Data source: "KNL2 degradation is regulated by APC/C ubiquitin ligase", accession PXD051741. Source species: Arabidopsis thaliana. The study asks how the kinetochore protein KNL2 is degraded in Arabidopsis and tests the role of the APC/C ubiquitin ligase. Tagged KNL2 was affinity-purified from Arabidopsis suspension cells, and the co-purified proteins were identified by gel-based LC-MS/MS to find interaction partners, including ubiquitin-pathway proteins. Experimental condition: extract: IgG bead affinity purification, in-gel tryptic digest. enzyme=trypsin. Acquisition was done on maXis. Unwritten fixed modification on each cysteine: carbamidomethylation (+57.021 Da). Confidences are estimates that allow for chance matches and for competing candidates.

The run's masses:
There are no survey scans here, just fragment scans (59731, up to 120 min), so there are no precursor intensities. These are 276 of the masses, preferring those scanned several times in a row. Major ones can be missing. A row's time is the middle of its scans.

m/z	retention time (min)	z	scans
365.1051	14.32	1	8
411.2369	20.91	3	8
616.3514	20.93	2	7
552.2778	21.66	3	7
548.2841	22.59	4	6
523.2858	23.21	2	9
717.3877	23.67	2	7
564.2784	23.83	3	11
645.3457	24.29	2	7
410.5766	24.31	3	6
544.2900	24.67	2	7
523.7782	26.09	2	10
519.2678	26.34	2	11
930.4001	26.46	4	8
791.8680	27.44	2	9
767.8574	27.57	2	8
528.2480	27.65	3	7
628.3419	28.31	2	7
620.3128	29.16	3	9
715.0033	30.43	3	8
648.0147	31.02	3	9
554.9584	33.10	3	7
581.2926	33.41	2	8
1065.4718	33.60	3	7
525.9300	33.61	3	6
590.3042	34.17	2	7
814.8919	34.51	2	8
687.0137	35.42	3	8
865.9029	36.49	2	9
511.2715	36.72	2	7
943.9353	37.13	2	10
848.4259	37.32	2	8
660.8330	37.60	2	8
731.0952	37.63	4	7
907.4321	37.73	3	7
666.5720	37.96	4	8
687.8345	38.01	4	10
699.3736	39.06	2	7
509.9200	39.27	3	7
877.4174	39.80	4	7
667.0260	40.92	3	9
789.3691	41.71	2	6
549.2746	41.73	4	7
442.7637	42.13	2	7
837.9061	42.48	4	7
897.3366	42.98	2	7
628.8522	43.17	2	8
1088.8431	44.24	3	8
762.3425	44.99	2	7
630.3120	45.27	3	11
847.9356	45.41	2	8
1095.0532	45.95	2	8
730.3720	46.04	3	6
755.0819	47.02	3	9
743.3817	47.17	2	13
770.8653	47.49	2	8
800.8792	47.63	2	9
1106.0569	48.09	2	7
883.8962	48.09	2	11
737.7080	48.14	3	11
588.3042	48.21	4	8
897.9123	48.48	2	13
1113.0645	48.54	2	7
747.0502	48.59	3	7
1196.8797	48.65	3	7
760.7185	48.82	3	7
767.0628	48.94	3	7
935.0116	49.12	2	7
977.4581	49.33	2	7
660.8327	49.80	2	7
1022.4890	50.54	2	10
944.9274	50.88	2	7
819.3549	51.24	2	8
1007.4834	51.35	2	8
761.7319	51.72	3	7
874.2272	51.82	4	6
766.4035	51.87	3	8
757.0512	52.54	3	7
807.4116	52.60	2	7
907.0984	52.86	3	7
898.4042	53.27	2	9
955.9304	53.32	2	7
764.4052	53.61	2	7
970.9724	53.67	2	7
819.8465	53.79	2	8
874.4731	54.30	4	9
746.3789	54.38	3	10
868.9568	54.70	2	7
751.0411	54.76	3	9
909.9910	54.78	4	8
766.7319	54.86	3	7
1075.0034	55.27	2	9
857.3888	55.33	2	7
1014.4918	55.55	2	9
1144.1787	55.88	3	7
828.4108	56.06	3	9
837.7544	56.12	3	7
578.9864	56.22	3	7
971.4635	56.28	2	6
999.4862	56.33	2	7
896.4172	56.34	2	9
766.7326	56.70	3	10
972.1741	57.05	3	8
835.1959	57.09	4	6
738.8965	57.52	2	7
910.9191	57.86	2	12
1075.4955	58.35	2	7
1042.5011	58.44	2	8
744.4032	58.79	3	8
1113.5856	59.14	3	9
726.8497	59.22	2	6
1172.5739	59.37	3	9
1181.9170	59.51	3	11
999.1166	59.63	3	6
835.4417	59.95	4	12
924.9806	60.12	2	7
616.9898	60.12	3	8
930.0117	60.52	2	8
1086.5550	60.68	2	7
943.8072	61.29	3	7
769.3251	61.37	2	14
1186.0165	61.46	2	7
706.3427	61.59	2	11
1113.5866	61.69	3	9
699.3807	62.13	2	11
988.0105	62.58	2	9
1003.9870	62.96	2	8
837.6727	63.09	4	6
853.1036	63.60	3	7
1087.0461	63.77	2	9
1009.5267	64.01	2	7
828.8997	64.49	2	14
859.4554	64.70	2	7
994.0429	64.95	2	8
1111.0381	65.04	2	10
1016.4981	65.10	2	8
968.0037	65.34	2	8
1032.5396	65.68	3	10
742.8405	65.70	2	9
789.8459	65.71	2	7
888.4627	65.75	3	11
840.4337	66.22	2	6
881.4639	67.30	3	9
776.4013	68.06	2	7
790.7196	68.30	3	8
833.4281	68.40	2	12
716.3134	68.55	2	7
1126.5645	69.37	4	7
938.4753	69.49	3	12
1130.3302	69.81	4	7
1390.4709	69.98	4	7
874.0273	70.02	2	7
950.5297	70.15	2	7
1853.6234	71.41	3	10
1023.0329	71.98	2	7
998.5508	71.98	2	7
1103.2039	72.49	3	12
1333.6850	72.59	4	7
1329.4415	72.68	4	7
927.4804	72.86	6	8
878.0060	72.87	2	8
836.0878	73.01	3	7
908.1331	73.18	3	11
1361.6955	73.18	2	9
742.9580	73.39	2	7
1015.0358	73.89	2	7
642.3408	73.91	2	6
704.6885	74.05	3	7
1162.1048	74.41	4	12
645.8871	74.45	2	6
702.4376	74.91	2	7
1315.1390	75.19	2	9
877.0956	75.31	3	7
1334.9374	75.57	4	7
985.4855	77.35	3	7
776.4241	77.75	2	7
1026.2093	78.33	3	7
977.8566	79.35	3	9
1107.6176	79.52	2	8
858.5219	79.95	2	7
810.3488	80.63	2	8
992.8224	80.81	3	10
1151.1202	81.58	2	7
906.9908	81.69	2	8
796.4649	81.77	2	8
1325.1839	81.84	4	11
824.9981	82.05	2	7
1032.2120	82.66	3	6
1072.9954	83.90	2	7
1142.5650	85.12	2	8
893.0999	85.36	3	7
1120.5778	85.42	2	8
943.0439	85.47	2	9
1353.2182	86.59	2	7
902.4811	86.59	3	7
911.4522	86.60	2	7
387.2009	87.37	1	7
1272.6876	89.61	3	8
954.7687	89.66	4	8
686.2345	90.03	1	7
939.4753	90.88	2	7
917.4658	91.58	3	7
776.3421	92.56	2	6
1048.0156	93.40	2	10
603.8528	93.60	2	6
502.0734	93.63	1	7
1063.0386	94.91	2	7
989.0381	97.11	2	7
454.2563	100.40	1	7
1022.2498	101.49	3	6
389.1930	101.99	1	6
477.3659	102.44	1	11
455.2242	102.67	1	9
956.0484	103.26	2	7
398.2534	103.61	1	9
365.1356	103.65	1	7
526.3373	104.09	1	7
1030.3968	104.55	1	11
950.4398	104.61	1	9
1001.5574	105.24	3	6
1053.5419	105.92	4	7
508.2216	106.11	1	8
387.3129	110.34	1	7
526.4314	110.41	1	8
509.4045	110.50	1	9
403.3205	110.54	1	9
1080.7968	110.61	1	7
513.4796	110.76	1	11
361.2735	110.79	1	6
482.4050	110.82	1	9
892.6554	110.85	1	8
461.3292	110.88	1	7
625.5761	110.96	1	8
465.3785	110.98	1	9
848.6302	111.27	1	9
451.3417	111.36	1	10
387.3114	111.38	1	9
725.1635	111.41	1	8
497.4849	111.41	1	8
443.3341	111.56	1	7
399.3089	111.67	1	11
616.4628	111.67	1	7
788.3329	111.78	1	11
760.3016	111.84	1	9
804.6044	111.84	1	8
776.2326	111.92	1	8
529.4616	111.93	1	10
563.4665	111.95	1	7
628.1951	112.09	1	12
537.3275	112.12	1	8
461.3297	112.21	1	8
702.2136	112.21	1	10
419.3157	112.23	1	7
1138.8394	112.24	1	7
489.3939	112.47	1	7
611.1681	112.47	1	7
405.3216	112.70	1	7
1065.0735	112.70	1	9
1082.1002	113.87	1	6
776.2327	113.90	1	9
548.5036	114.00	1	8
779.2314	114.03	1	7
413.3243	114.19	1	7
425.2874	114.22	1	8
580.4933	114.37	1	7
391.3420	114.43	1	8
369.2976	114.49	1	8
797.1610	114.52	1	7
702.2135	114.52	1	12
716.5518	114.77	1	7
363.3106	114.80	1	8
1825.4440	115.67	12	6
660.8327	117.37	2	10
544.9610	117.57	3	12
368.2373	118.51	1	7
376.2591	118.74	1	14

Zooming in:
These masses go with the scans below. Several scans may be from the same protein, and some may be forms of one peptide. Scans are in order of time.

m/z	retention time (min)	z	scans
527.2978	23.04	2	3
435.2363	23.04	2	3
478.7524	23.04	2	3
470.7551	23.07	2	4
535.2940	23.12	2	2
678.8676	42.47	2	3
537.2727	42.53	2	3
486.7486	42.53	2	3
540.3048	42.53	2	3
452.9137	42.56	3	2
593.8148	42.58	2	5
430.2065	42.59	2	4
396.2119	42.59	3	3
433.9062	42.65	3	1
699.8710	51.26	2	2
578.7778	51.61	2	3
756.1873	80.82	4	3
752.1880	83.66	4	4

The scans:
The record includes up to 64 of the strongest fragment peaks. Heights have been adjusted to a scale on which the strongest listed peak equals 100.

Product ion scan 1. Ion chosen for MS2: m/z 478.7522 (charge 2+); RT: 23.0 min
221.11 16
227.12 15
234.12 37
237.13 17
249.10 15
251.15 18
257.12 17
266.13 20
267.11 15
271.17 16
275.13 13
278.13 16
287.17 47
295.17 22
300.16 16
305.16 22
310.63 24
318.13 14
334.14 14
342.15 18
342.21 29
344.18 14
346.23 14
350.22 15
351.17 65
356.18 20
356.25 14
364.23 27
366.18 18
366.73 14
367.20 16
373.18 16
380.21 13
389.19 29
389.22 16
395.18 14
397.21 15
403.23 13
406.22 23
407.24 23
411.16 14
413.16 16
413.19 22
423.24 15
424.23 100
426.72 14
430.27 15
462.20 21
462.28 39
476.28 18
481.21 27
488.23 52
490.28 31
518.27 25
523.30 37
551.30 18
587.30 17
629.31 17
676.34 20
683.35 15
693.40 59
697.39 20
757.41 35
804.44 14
Best candidate: AQGLVHM[+15.9949]GK (prob. 55%) / other (prob. 45%)
Fragment annotation:
424.23	y4-CH4SO
351.17	y3
693.40	y7-CH4SO
488.23	y4
287.17	y3-CH4SO
523.30	y5-CH4SO
757.41	y7
587.30	y5
257.12	b3
683.35	y6-NH3

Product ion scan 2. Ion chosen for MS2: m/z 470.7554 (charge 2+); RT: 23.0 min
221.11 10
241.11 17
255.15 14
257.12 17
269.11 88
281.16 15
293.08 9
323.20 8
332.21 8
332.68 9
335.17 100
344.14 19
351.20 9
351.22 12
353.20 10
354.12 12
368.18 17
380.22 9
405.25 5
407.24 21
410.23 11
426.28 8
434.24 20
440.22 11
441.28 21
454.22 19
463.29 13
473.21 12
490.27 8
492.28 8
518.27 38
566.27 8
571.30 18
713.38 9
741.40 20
Best candidate: AQGLVHMGK (prob. 95%)
Fragment annotation:
335.17	y3
407.24	internal-GLVH
741.40	y7
454.22	y4-H2O
571.30	y5
368.18	internal-VHM
257.12	b3

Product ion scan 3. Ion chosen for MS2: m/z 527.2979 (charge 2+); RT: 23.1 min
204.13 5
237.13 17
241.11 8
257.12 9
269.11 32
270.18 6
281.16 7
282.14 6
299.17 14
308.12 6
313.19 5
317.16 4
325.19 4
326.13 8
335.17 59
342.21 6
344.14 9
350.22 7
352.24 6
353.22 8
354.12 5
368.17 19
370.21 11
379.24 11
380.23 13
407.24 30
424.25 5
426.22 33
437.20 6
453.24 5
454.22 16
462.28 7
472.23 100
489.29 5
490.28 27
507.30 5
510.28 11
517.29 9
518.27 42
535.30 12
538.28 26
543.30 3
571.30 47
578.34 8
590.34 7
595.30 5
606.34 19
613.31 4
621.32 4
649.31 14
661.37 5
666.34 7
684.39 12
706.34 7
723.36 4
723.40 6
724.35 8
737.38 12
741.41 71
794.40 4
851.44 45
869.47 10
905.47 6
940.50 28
Against scan 2, this peptide measures about 113.09 Da heavier. Shared peaks include that scan's y3, y5 and y7. Moved by the same mass: that scan's b3 to 370.21 (b4 here).
Best candidate: IAQGLVHMGK (prob. 99%)
Fragment annotation:
472.23	y4
741.41	y7
335.17	y3
571.30	y5
407.24	internal-GLVH
940.50	y9
368.17	internal-VHM
454.22	y4-H2O
299.17	internal-QGL
684.39	y6
370.21	b4
869.47	y8
257.12	internal-AQG
326.13	internal-HMG
350.22	internal-LVH
342.21	a4
204.13	y2
313.19	b3
317.16	y3-H2O

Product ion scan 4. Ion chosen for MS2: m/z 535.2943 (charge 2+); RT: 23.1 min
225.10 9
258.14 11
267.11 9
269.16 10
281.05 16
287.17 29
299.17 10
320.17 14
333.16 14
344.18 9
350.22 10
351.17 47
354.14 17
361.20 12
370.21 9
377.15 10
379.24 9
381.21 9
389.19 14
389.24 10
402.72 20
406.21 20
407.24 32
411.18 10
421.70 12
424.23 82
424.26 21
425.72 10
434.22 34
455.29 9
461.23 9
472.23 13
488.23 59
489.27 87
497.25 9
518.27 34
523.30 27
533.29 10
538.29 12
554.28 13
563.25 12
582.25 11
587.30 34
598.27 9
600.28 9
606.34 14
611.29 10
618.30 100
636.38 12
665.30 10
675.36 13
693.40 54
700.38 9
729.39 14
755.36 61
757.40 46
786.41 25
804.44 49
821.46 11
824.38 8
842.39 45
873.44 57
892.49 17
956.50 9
Compared with scan 3, the neutral mass is about 15.99 Da heavier. The peaks in common include scan 3's b4. Shifted by that mass: scan 3's y3 to 351.17, y4 to 488.23, y5 to 587.30, y6 to 700.38, y7 to 757.40.
Best candidate: IAQGLVHM[+15.9949]GK (prob. 90%)
Fragment annotation:
424.23	y4-CH4SO
488.23	y4
693.40	y7-CH4SO
351.17	y3
757.40	y7
587.30	y5
287.17	y3-CH4SO
523.30	y5-CH4SO
892.49	y9-CH4SO
333.16	y3-H2O
636.38	y6-CH4SO
821.46	y8-CH4SO
370.21	b4
700.38	y6
956.50	y9

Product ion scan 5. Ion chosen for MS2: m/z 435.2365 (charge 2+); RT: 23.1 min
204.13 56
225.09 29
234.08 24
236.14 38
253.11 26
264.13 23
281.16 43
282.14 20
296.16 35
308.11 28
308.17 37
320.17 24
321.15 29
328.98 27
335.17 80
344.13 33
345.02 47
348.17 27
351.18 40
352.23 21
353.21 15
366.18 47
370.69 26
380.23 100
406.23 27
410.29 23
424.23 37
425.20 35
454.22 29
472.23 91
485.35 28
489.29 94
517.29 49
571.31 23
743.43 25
Against scan 3, the neutral mass is about 184.12 Da lighter. Shared peaks include scan 3's y2, y3, y4 and y5.
Best candidate: QGLVHMGK (prob. 99%)
Fragment annotation:
380.23	b4-H2O
472.23	y4
335.17	y3
204.13	y2
517.29	b5-H2O
281.16	b3-H2O
425.20	internal-VHMG
454.22	y4-H2O
571.31	y5
282.14	b3-NH3

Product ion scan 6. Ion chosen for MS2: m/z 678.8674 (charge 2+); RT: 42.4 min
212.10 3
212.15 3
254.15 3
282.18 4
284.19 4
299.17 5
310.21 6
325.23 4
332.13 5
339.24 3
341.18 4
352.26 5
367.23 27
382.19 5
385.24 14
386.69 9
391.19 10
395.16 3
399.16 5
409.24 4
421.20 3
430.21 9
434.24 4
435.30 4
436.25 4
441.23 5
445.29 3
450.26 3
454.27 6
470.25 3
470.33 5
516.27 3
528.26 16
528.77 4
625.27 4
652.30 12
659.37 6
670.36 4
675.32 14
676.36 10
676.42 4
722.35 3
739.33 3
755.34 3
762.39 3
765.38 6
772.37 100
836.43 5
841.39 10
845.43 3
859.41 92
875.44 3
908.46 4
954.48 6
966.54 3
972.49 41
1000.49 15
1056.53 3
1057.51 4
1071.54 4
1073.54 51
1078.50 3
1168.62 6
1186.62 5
Best candidate: GLLTLSPFHSER (prob. 99%)
Fragment annotation:
772.37	y6
859.41	y7
1073.54	y9
972.49	y8
367.23	b4-H2O
528.26	y4
675.32	y5
385.24	b4
841.39	y7-H2O
391.19	y3
386.69	y6^2
430.21	y7^2
1168.62	y10-H2O
954.48	y8-H2O
382.19	internal-PFH
1186.62	y10
528.77	y9-NH3^2
670.36	precursor-NH3^2
284.19	b3
755.34	y6-NH3
421.20	y7-H2O^2
966.54	b9

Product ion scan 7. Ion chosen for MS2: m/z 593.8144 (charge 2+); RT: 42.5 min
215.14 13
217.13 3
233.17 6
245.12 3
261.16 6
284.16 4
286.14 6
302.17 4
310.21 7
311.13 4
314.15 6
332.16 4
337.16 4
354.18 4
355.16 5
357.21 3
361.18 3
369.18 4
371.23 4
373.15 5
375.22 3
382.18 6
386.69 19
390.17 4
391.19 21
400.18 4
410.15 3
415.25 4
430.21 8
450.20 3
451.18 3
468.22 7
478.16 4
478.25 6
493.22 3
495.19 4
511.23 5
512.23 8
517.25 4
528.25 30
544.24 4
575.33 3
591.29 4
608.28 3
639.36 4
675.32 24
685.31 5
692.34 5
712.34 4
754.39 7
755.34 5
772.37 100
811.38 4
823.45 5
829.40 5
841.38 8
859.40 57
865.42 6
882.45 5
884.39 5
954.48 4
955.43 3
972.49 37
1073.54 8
Relative to scan 6, the neutral mass is about 170.11 Da lighter. Recurring here: scan 6's y4, y5, y6, y6^2, y7, y7^2, y8 and y9. Shifted by that mass: that scan's b4 to 215.14 (b2 here).
Best candidate: LTLSPFHSER (prob. 99%)
Fragment annotation:
772.37	y6
859.40	y7
972.49	y8
528.25	y4
675.32	y5
391.19	y3
386.69	y6^2
215.14	b2
1073.54	y9
430.21	y7^2
310.21	b3-H2O
314.15	internal-SPF-H2O
755.34	y6-NH3
511.23	y4-NH3
332.16	internal-SPF
415.25	b4
284.16	internal-TLS-H2O
302.17	internal-TLS
954.48	y8-H2O

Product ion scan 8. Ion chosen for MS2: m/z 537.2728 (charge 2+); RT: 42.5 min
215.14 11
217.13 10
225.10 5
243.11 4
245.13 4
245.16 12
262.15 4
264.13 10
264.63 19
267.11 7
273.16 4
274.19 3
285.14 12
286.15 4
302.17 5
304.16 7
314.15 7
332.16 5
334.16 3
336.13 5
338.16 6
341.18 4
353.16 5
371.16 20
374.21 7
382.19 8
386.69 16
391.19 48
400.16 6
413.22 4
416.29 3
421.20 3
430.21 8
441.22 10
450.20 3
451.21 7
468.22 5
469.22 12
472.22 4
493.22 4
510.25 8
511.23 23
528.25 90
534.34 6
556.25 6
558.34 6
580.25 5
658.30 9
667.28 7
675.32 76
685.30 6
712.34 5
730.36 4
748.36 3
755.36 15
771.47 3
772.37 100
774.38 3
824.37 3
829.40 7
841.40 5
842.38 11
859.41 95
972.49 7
Relative to scan 7, this peptide measures about 113.08 Da lighter. The peaks in common include scan 7's y3, y4, y5, y6, y6^2, y7, y7^2 and y8. Moved by the same mass: that scan's b4 to 302.17 (b3 here).
Best candidate: TLSPFHSER (prob. 99%)
Fragment annotation:
772.37	y6
859.41	y7
528.25	y4
675.32	y5
391.19	y3
511.23	y4-NH3
264.63	y4^2
386.69	y6^2
469.22	internal-SPFH
285.14	internal-FH
215.14	b2
842.38	y7-NH3
217.13	internal-PF-CO
658.30	y5-NH3
430.21	y7^2
382.19	internal-PFH
314.15	internal-SPF-H2O
304.16	y2
972.49	y8
338.16	y5^2
841.40	y7-H2O
225.10	internal-HS
332.16	internal-SPF
302.17	b3
245.13	internal-PF
286.15	y2-H2O
421.20	y7-H2O^2

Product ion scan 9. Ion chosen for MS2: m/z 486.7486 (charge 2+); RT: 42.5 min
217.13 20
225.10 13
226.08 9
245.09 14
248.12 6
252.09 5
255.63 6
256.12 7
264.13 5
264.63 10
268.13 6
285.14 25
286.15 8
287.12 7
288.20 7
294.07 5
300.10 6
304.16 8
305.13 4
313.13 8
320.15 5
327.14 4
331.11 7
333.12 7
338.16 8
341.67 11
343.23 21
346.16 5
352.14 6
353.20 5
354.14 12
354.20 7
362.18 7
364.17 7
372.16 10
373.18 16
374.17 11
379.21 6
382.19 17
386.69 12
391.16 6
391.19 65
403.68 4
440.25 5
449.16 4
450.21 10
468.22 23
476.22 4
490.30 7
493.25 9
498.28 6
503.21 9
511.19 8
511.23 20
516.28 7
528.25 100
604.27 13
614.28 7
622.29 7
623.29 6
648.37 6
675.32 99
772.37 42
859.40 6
Against scan 8, this peptide measures about 101.05 Da lighter. Shared peaks include that scan's y3, y4, y4^2, y5, y5^2, y6, y6^2 and y7.
Best candidate: LSPFHSER (prob. 99%)
Fragment annotation:
528.25	y4
675.32	y5
391.19	y3
772.37	y6
511.23	y4-NH3
382.19	internal-PFH
373.18	y3-H2O
225.10	internal-HS
386.69	y6^2
374.17	y3-NH3
264.63	y4^2
372.16	internal-FHS
304.16	y2
338.16	y5^2
286.15	y2-H2O
256.12	y4-NH3^2
255.63	y4-H2O^2
859.40	y7

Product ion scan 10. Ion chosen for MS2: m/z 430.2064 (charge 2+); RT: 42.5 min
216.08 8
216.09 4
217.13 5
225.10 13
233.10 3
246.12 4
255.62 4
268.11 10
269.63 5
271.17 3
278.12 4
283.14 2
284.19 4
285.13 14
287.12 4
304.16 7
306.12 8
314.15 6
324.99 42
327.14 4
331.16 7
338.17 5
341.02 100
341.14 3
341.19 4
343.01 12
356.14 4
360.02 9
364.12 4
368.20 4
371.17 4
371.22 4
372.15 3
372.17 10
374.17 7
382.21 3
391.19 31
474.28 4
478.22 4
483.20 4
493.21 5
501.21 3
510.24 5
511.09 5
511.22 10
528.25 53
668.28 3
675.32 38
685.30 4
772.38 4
Against scan 9, the neutral mass is about 113.08 Da lighter. The peaks in common include scan 9's y2, y3, y4, y5, y5^2 and y6.
Best candidate: SPFHSER (prob. 99%)
Fragment annotation:
528.25	y4
675.32	y5
391.19	y3
511.22	y4-NH3
374.17	y3-NH3
304.16	y2
314.15	b3-H2O
338.17	y5^2
510.24	y4-H2O
269.63	b5-H2O^2
685.30	b6
772.38	y6
255.62	y4-H2O^2
501.21	internal-FHSE

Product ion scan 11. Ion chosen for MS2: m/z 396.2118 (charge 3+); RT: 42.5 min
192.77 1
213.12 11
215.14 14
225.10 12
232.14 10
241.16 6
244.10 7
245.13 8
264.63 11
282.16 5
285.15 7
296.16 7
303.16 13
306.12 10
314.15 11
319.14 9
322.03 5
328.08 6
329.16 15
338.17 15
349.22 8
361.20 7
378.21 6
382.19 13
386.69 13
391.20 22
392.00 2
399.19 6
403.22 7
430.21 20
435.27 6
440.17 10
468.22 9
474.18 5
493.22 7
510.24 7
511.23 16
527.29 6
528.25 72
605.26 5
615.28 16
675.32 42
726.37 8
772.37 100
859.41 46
The same neutral mass as scan 7, at another charge and at about the same time. Recurring here: scan 7's b2, y3, y4, y5, y6, y6^2, y7 and y7^2.
Best candidate: LTLSPFHSER (prob. 99%)
Fragment annotation:
772.37	y6
528.25	y4
859.41	y7
675.32	y5
391.20	y3
430.21	y7^2
511.23	y4-NH3
338.17	y5^2
329.16	y5-H2O^2
215.14	b2
386.69	y6^2
382.19	internal-PFH
225.10	internal-HS
264.63	y4^2
245.13	internal-PF
510.24	y4-H2O

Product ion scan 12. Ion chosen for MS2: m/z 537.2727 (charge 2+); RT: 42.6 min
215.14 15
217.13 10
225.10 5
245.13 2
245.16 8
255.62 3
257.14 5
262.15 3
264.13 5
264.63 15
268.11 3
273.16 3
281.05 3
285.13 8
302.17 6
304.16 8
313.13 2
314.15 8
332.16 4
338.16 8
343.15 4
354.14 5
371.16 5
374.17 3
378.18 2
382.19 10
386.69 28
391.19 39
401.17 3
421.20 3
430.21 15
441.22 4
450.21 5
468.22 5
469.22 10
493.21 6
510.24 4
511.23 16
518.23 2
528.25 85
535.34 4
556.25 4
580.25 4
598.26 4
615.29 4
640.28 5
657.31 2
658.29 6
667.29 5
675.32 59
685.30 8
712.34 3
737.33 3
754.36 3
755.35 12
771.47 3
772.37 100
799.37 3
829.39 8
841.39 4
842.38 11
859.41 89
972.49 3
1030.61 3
The same precursor as scan 8 and at about the same time. Shared peaks include scan 8's y4^2, y5, y5^2, y6, y6^2, y7, y7^2 and y8.
Best candidate: TLSPFHSER (prob. 99%)
Fragment annotation:
772.37	y6
859.41	y7
528.25	y4
675.32	y5
391.19	y3
386.69	y6^2
511.23	y4-NH3
430.21	y7^2
264.63	y4^2
215.14	b2
755.35	y6-NH3
842.38	y7-NH3
382.19	internal-PFH
217.13	internal-PF-CO
469.22	internal-SPFH
338.16	y5^2
314.15	internal-SPF-H2O
285.13	internal-FH
304.16	y2
658.29	y5-NH3
302.17	b3
257.14	internal-FH-CO
225.10	internal-HS
354.14	internal-HSE
841.39	y7-H2O
598.26	internal-PFHSE
510.24	y4-H2O
332.16	internal-SPF
754.36	y6-H2O
255.62	y4-H2O^2
374.17	y3-NH3
972.49	y8
421.20	y7-H2O^2
657.31	y5-H2O
245.13	internal-PF

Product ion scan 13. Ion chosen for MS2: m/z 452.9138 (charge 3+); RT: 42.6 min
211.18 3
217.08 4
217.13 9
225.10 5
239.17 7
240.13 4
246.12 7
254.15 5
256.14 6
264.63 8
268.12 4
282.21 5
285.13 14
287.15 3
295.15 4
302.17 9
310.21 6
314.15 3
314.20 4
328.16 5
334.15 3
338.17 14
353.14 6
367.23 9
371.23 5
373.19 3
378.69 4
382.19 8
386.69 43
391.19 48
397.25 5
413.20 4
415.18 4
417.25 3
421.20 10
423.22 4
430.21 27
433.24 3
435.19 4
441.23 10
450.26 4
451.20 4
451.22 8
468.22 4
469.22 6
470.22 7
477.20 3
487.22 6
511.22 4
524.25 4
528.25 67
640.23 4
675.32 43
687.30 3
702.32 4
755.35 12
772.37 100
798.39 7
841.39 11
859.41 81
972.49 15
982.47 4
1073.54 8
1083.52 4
Same neutral mass as scan 6, at another charge and at about the same time. Recurring here: scan 6's y4, y5, y6, y6^2, y7, y7^2, y8 and y9.
Best candidate: GLLTLSPFHSER (prob. 99%)
Fragment annotation:
772.37	y6
859.41	y7
528.25	y4
391.19	y3
675.32	y5
386.69	y6^2
430.21	y7^2
972.49	y8
338.17	y5^2
755.35	y6-NH3
841.39	y7-H2O
421.20	y7-H2O^2
367.23	b4-H2O
302.17	internal-TLS
1073.54	y9
264.63	y4^2
382.19	internal-PFH
469.22	internal-SPFH
511.22	y4-NH3
373.19	y3-H2O

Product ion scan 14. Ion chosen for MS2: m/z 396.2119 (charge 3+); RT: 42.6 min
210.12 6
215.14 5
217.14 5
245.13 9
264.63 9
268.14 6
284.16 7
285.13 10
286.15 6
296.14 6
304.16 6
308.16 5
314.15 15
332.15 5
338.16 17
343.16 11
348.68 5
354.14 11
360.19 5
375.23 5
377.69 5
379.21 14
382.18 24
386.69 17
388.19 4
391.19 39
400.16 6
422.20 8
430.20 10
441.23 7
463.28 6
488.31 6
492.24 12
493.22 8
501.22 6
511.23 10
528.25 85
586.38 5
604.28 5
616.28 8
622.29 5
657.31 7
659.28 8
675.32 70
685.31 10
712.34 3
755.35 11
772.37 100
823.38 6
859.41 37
Same precursor as scan 11 and at about the same time. The peaks in common include that scan's y4, y4^2, y5, y5^2, y6, y6^2, y7 and y7^2.
Best candidate: LTLSPFHSER (prob. 99%)
Fragment annotation:
772.37	y6
528.25	y4
675.32	y5
391.19	y3
859.41	y7
382.18	internal-PFH
338.16	y5^2
386.69	y6^2
354.14	internal-HSE
755.35	y6-NH3
430.20	y7^2
285.13	internal-FH
511.23	y4-NH3
264.63	y4^2
245.13	internal-PF
657.31	y5-H2O
286.15	y2-H2O
304.16	y2
377.69	y6-H2O^2

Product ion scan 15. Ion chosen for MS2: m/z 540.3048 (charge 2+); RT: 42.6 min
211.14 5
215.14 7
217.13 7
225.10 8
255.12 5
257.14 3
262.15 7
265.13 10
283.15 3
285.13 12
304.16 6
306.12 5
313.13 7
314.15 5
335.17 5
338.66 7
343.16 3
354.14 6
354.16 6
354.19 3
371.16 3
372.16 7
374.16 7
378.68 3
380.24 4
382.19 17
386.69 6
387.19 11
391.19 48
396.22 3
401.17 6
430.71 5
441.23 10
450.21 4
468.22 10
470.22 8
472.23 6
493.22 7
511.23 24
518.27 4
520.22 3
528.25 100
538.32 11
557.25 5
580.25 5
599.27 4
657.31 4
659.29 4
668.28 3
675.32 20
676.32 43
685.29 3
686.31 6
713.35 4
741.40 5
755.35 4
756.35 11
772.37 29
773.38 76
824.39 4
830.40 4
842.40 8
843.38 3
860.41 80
Best candidate: [+26.0157]-IAQGLVHMGK (prob. 35%) / other (prob. 65%)
Fragment annotation:
472.23	y4
335.17	y3
741.40	y7
396.22	b4

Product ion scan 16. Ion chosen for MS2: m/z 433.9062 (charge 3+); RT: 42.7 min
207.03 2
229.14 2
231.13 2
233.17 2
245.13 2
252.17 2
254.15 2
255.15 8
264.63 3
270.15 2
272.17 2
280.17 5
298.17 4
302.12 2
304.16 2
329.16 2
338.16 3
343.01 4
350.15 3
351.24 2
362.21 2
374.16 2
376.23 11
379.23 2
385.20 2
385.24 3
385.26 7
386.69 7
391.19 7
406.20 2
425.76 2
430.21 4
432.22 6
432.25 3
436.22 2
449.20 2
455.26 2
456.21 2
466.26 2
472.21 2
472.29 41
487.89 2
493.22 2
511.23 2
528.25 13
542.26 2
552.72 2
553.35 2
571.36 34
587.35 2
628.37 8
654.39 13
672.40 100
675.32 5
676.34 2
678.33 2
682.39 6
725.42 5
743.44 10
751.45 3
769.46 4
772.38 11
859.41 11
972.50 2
Compared with scan 13, this peptide measures about 57.02 Da lighter. The peaks in common include scan 13's y4^2, y5, y5^2, y6, y6^2, y7, y7^2 and y8.
Best candidate: LLTLSPFHSER (prob. 99%)
Fragment annotation:
528.25	y4
859.41	y7
772.38	y6
391.19	y3
386.69	y6^2
675.32	y5
430.21	y7^2
264.63	y4^2
338.16	y5^2
374.16	y3-NH3
972.50	y8
455.26	b8^2
329.16	y5-H2O^2
304.16	y2
511.23	y4-NH3

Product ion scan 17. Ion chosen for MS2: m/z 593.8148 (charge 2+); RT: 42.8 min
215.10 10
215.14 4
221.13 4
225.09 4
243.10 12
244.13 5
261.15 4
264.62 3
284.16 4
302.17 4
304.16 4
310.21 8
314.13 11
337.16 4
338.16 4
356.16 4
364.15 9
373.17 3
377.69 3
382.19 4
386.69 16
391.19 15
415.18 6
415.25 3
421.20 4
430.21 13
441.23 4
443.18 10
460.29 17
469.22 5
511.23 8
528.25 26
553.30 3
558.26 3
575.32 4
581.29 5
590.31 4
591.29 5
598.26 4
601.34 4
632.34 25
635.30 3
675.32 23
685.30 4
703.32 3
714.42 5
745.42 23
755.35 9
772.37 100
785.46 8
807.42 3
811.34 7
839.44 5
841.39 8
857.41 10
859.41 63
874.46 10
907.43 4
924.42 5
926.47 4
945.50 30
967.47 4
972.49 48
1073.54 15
The same precursor as scan 7 and at about the same time. Shared peaks include scan 7's y4, y5, y6, y6^2, y7, y7^2, y8 and y9.
Best candidate: LTLSPFHSER (prob. 99%)
Fragment annotation:
772.37	y6
859.41	y7
972.49	y8
528.25	y4
675.32	y5
386.69	y6^2
1073.54	y9
391.19	y3
430.21	y7^2
755.35	y6-NH3
511.23	y4-NH3
310.21	b3-H2O
841.39	y7-H2O
469.22	internal-SPFH
215.14	b2
338.16	y5^2
421.20	y7-H2O^2
382.19	internal-PFH
304.16	y2
302.17	internal-TLS
598.26	internal-PFHSE
284.16	internal-TLS-H2O
415.25	b4

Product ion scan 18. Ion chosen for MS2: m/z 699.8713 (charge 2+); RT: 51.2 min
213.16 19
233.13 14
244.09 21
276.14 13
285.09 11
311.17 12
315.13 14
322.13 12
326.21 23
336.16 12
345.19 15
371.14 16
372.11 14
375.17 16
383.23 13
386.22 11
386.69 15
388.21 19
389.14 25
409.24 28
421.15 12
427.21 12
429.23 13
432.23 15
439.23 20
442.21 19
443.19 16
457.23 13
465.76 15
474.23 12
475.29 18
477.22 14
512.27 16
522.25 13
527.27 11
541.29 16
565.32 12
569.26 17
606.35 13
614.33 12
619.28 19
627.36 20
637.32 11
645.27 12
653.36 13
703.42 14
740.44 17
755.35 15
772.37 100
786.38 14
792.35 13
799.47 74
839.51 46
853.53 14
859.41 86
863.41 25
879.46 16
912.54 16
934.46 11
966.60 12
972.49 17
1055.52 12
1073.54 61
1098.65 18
Best candidate: [+42.0106]-GLLTLSPFHSER (prob. 30%) / other (prob. 70%)
Fragment annotation:
772.37	y6
859.41	y7
1073.54	y9
409.24	b4-H2O
326.21	b3
627.36	b6
972.49	y8
755.35	y6-NH3
386.69	y6^2
1055.52	y9-H2O

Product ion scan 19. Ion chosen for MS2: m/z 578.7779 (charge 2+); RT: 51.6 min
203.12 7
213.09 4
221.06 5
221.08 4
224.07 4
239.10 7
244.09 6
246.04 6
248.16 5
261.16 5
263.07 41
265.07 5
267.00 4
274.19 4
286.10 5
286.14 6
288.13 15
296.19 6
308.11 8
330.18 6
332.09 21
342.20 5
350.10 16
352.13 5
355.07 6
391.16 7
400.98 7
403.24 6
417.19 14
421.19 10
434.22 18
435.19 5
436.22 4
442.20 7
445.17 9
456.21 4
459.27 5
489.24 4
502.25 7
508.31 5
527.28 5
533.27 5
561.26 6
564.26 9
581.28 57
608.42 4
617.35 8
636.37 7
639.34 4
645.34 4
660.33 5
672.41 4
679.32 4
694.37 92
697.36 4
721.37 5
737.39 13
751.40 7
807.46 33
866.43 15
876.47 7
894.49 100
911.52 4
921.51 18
Best candidate: DM[+15.9949]SLLFCVR (prob. 99%)
Fragment annotation:
894.49	y7
694.37	y5
581.28	y4
263.07	b2
807.46	y6
332.09	b3-H2O
434.22	y3
350.10	b3
417.19	y3-NH3
421.19	internal-LFC
564.26	y4-NH3
445.17	b4-H2O
308.11	internal-FC
876.47	y7-H2O
286.10	b3-CH4SO
261.16	internal-LF
274.19	y2

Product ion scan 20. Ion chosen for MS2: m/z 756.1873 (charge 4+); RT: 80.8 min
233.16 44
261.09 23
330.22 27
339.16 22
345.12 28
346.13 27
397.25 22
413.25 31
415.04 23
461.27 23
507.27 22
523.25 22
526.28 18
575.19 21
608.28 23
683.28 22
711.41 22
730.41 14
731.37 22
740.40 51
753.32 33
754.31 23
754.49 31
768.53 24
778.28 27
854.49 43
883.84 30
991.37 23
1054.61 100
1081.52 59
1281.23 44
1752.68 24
Best candidate: FLLSPTALAGIVTLLHACLDM[+15.9949]KPIILGK (prob. 60%) / other (prob. 40%)
Fragment annotation:
1054.61	y19^2
233.16	a2
1281.23	y24^2
854.49	y24^3
768.53	y7
461.27	b4
730.41	b7

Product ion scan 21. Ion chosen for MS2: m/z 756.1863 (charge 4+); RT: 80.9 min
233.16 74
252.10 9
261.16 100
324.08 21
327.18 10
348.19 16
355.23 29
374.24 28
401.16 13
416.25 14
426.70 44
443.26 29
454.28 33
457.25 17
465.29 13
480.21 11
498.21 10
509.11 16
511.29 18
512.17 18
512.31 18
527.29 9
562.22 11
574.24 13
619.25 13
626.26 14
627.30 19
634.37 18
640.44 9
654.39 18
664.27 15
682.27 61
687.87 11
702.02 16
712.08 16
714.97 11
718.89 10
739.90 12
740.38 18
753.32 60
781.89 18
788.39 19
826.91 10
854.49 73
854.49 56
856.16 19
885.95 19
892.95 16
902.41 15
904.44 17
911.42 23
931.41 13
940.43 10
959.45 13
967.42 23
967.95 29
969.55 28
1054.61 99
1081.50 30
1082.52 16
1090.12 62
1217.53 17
Best candidate: FLLSPTALAGIVTLLHACLDM[+15.9949]KPIILGK (prob. 90%)
Fragment annotation:
261.16	b2
1054.61	y19^2
233.16	a2
1090.12	y20^2
854.49	y24^3
443.26	b4-H2O
374.24	b3
969.55	y17^2
511.29	internal-PTALAG
687.87	y12^2
640.44	y6

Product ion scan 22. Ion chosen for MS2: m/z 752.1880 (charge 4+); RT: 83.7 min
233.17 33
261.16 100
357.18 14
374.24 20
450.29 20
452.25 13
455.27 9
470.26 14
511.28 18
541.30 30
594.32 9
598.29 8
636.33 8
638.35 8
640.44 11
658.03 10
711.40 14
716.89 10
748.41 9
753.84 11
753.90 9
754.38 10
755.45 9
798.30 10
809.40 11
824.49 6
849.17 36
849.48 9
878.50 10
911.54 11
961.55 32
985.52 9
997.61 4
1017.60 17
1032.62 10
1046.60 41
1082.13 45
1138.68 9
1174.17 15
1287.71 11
Relative to scan 21, the neutral mass is about 15.99 Da lighter. Shared peaks include scan 21's b2, b3 and y6. Shifted by that mass, divided by the ion's charge: that scan's y17^2 to 961.55, y19^2 to 1046.60, y20^2 to 1082.13, y24^3 to 849.17.
Best candidate: FLLSPTALAGIVTLLHACLDMKPIILGK (prob. 90%)
Fragment annotation:
261.16	b2
1082.13	y20^2
1046.60	y19^2
849.17	y24^3
233.17	a2
961.55	y17^2
374.24	b3
450.29	y8^2
1174.17	y22^2
357.18	internal-SPTA
1287.71	y11
640.44	y6
748.41	y13^2
1138.68	y21^2
824.49	b16^2

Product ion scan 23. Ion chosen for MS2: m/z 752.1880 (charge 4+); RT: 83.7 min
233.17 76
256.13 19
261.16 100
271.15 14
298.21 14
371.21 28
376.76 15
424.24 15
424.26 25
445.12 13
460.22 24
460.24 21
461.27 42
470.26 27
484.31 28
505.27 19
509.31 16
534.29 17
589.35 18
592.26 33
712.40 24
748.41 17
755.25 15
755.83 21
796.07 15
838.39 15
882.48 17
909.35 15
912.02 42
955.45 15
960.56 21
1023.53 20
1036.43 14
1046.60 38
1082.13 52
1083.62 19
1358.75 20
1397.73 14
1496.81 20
Same precursor as scan 22 and at about the same time. The peaks in common include scan 22's b2, y13^2, y19^2 and y20^2.
Best candidate: FLLSPTALAGIVTLLHACLDMKPIILGK (prob. 90%)
Fragment annotation:
261.16	b2
233.17	a2
1082.13	y20^2
461.27	b4
912.02	y16^2
1046.60	y19^2
712.40	b7-H2O
1358.75	y12
748.41	y13^2

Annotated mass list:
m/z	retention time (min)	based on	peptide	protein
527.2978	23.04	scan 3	IAQGLVHMGK	RPN1A
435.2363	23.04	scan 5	QGLVHMGK	RPN1A
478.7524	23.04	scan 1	AQGLVHM[+15.9949]GK (uncertain)	RPN1A, if the peptide is right
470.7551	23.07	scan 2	AQGLVHMGK	RPN1A
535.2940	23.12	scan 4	IAQGLVHM[+15.9949]GK	RPN1A
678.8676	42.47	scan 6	GLLTLSPFHSER	RPN1A
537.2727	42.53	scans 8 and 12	TLSPFHSER	RPN1A
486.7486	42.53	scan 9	LSPFHSER	RPN1A
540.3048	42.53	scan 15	[+26.0157]-IAQGLVHMGK (only a guess)	RPN1A, if the peptide is right
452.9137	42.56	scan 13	GLLTLSPFHSER	RPN1A
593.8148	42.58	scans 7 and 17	LTLSPFHSER	RPN1A
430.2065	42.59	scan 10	SPFHSER	RPN1A
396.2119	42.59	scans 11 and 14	LTLSPFHSER	RPN1A
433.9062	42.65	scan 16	LLTLSPFHSER	RPN1A
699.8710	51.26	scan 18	[+42.0106]-GLLTLSPFHSER (only a guess)	RPN1A, if the peptide is right
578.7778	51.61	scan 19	DM[+15.9949]SLLFCVR	RPN1A
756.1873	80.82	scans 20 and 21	FLLSPTALAGIVTLLHACLDM[+15.9949]KPIILGK	RPN1A
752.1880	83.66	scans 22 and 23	FLLSPTALAGIVTLLHACLDMKPIILGK	RPN1A

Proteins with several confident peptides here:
- Scans 2, 3, 4, 5, 6, 7, 8, 9, 10, 11, 12, 13, 14, 16, 17, 19, 21, 22 and 23: 11 peptides of 26S proteasome non-ATPase regulatory subunit 2 homolog A (RPN1A, Q9SIV2). These scans cover residues 737-795 of its 891 residues. Scans 1, 15, 18 and 20 may belong here too.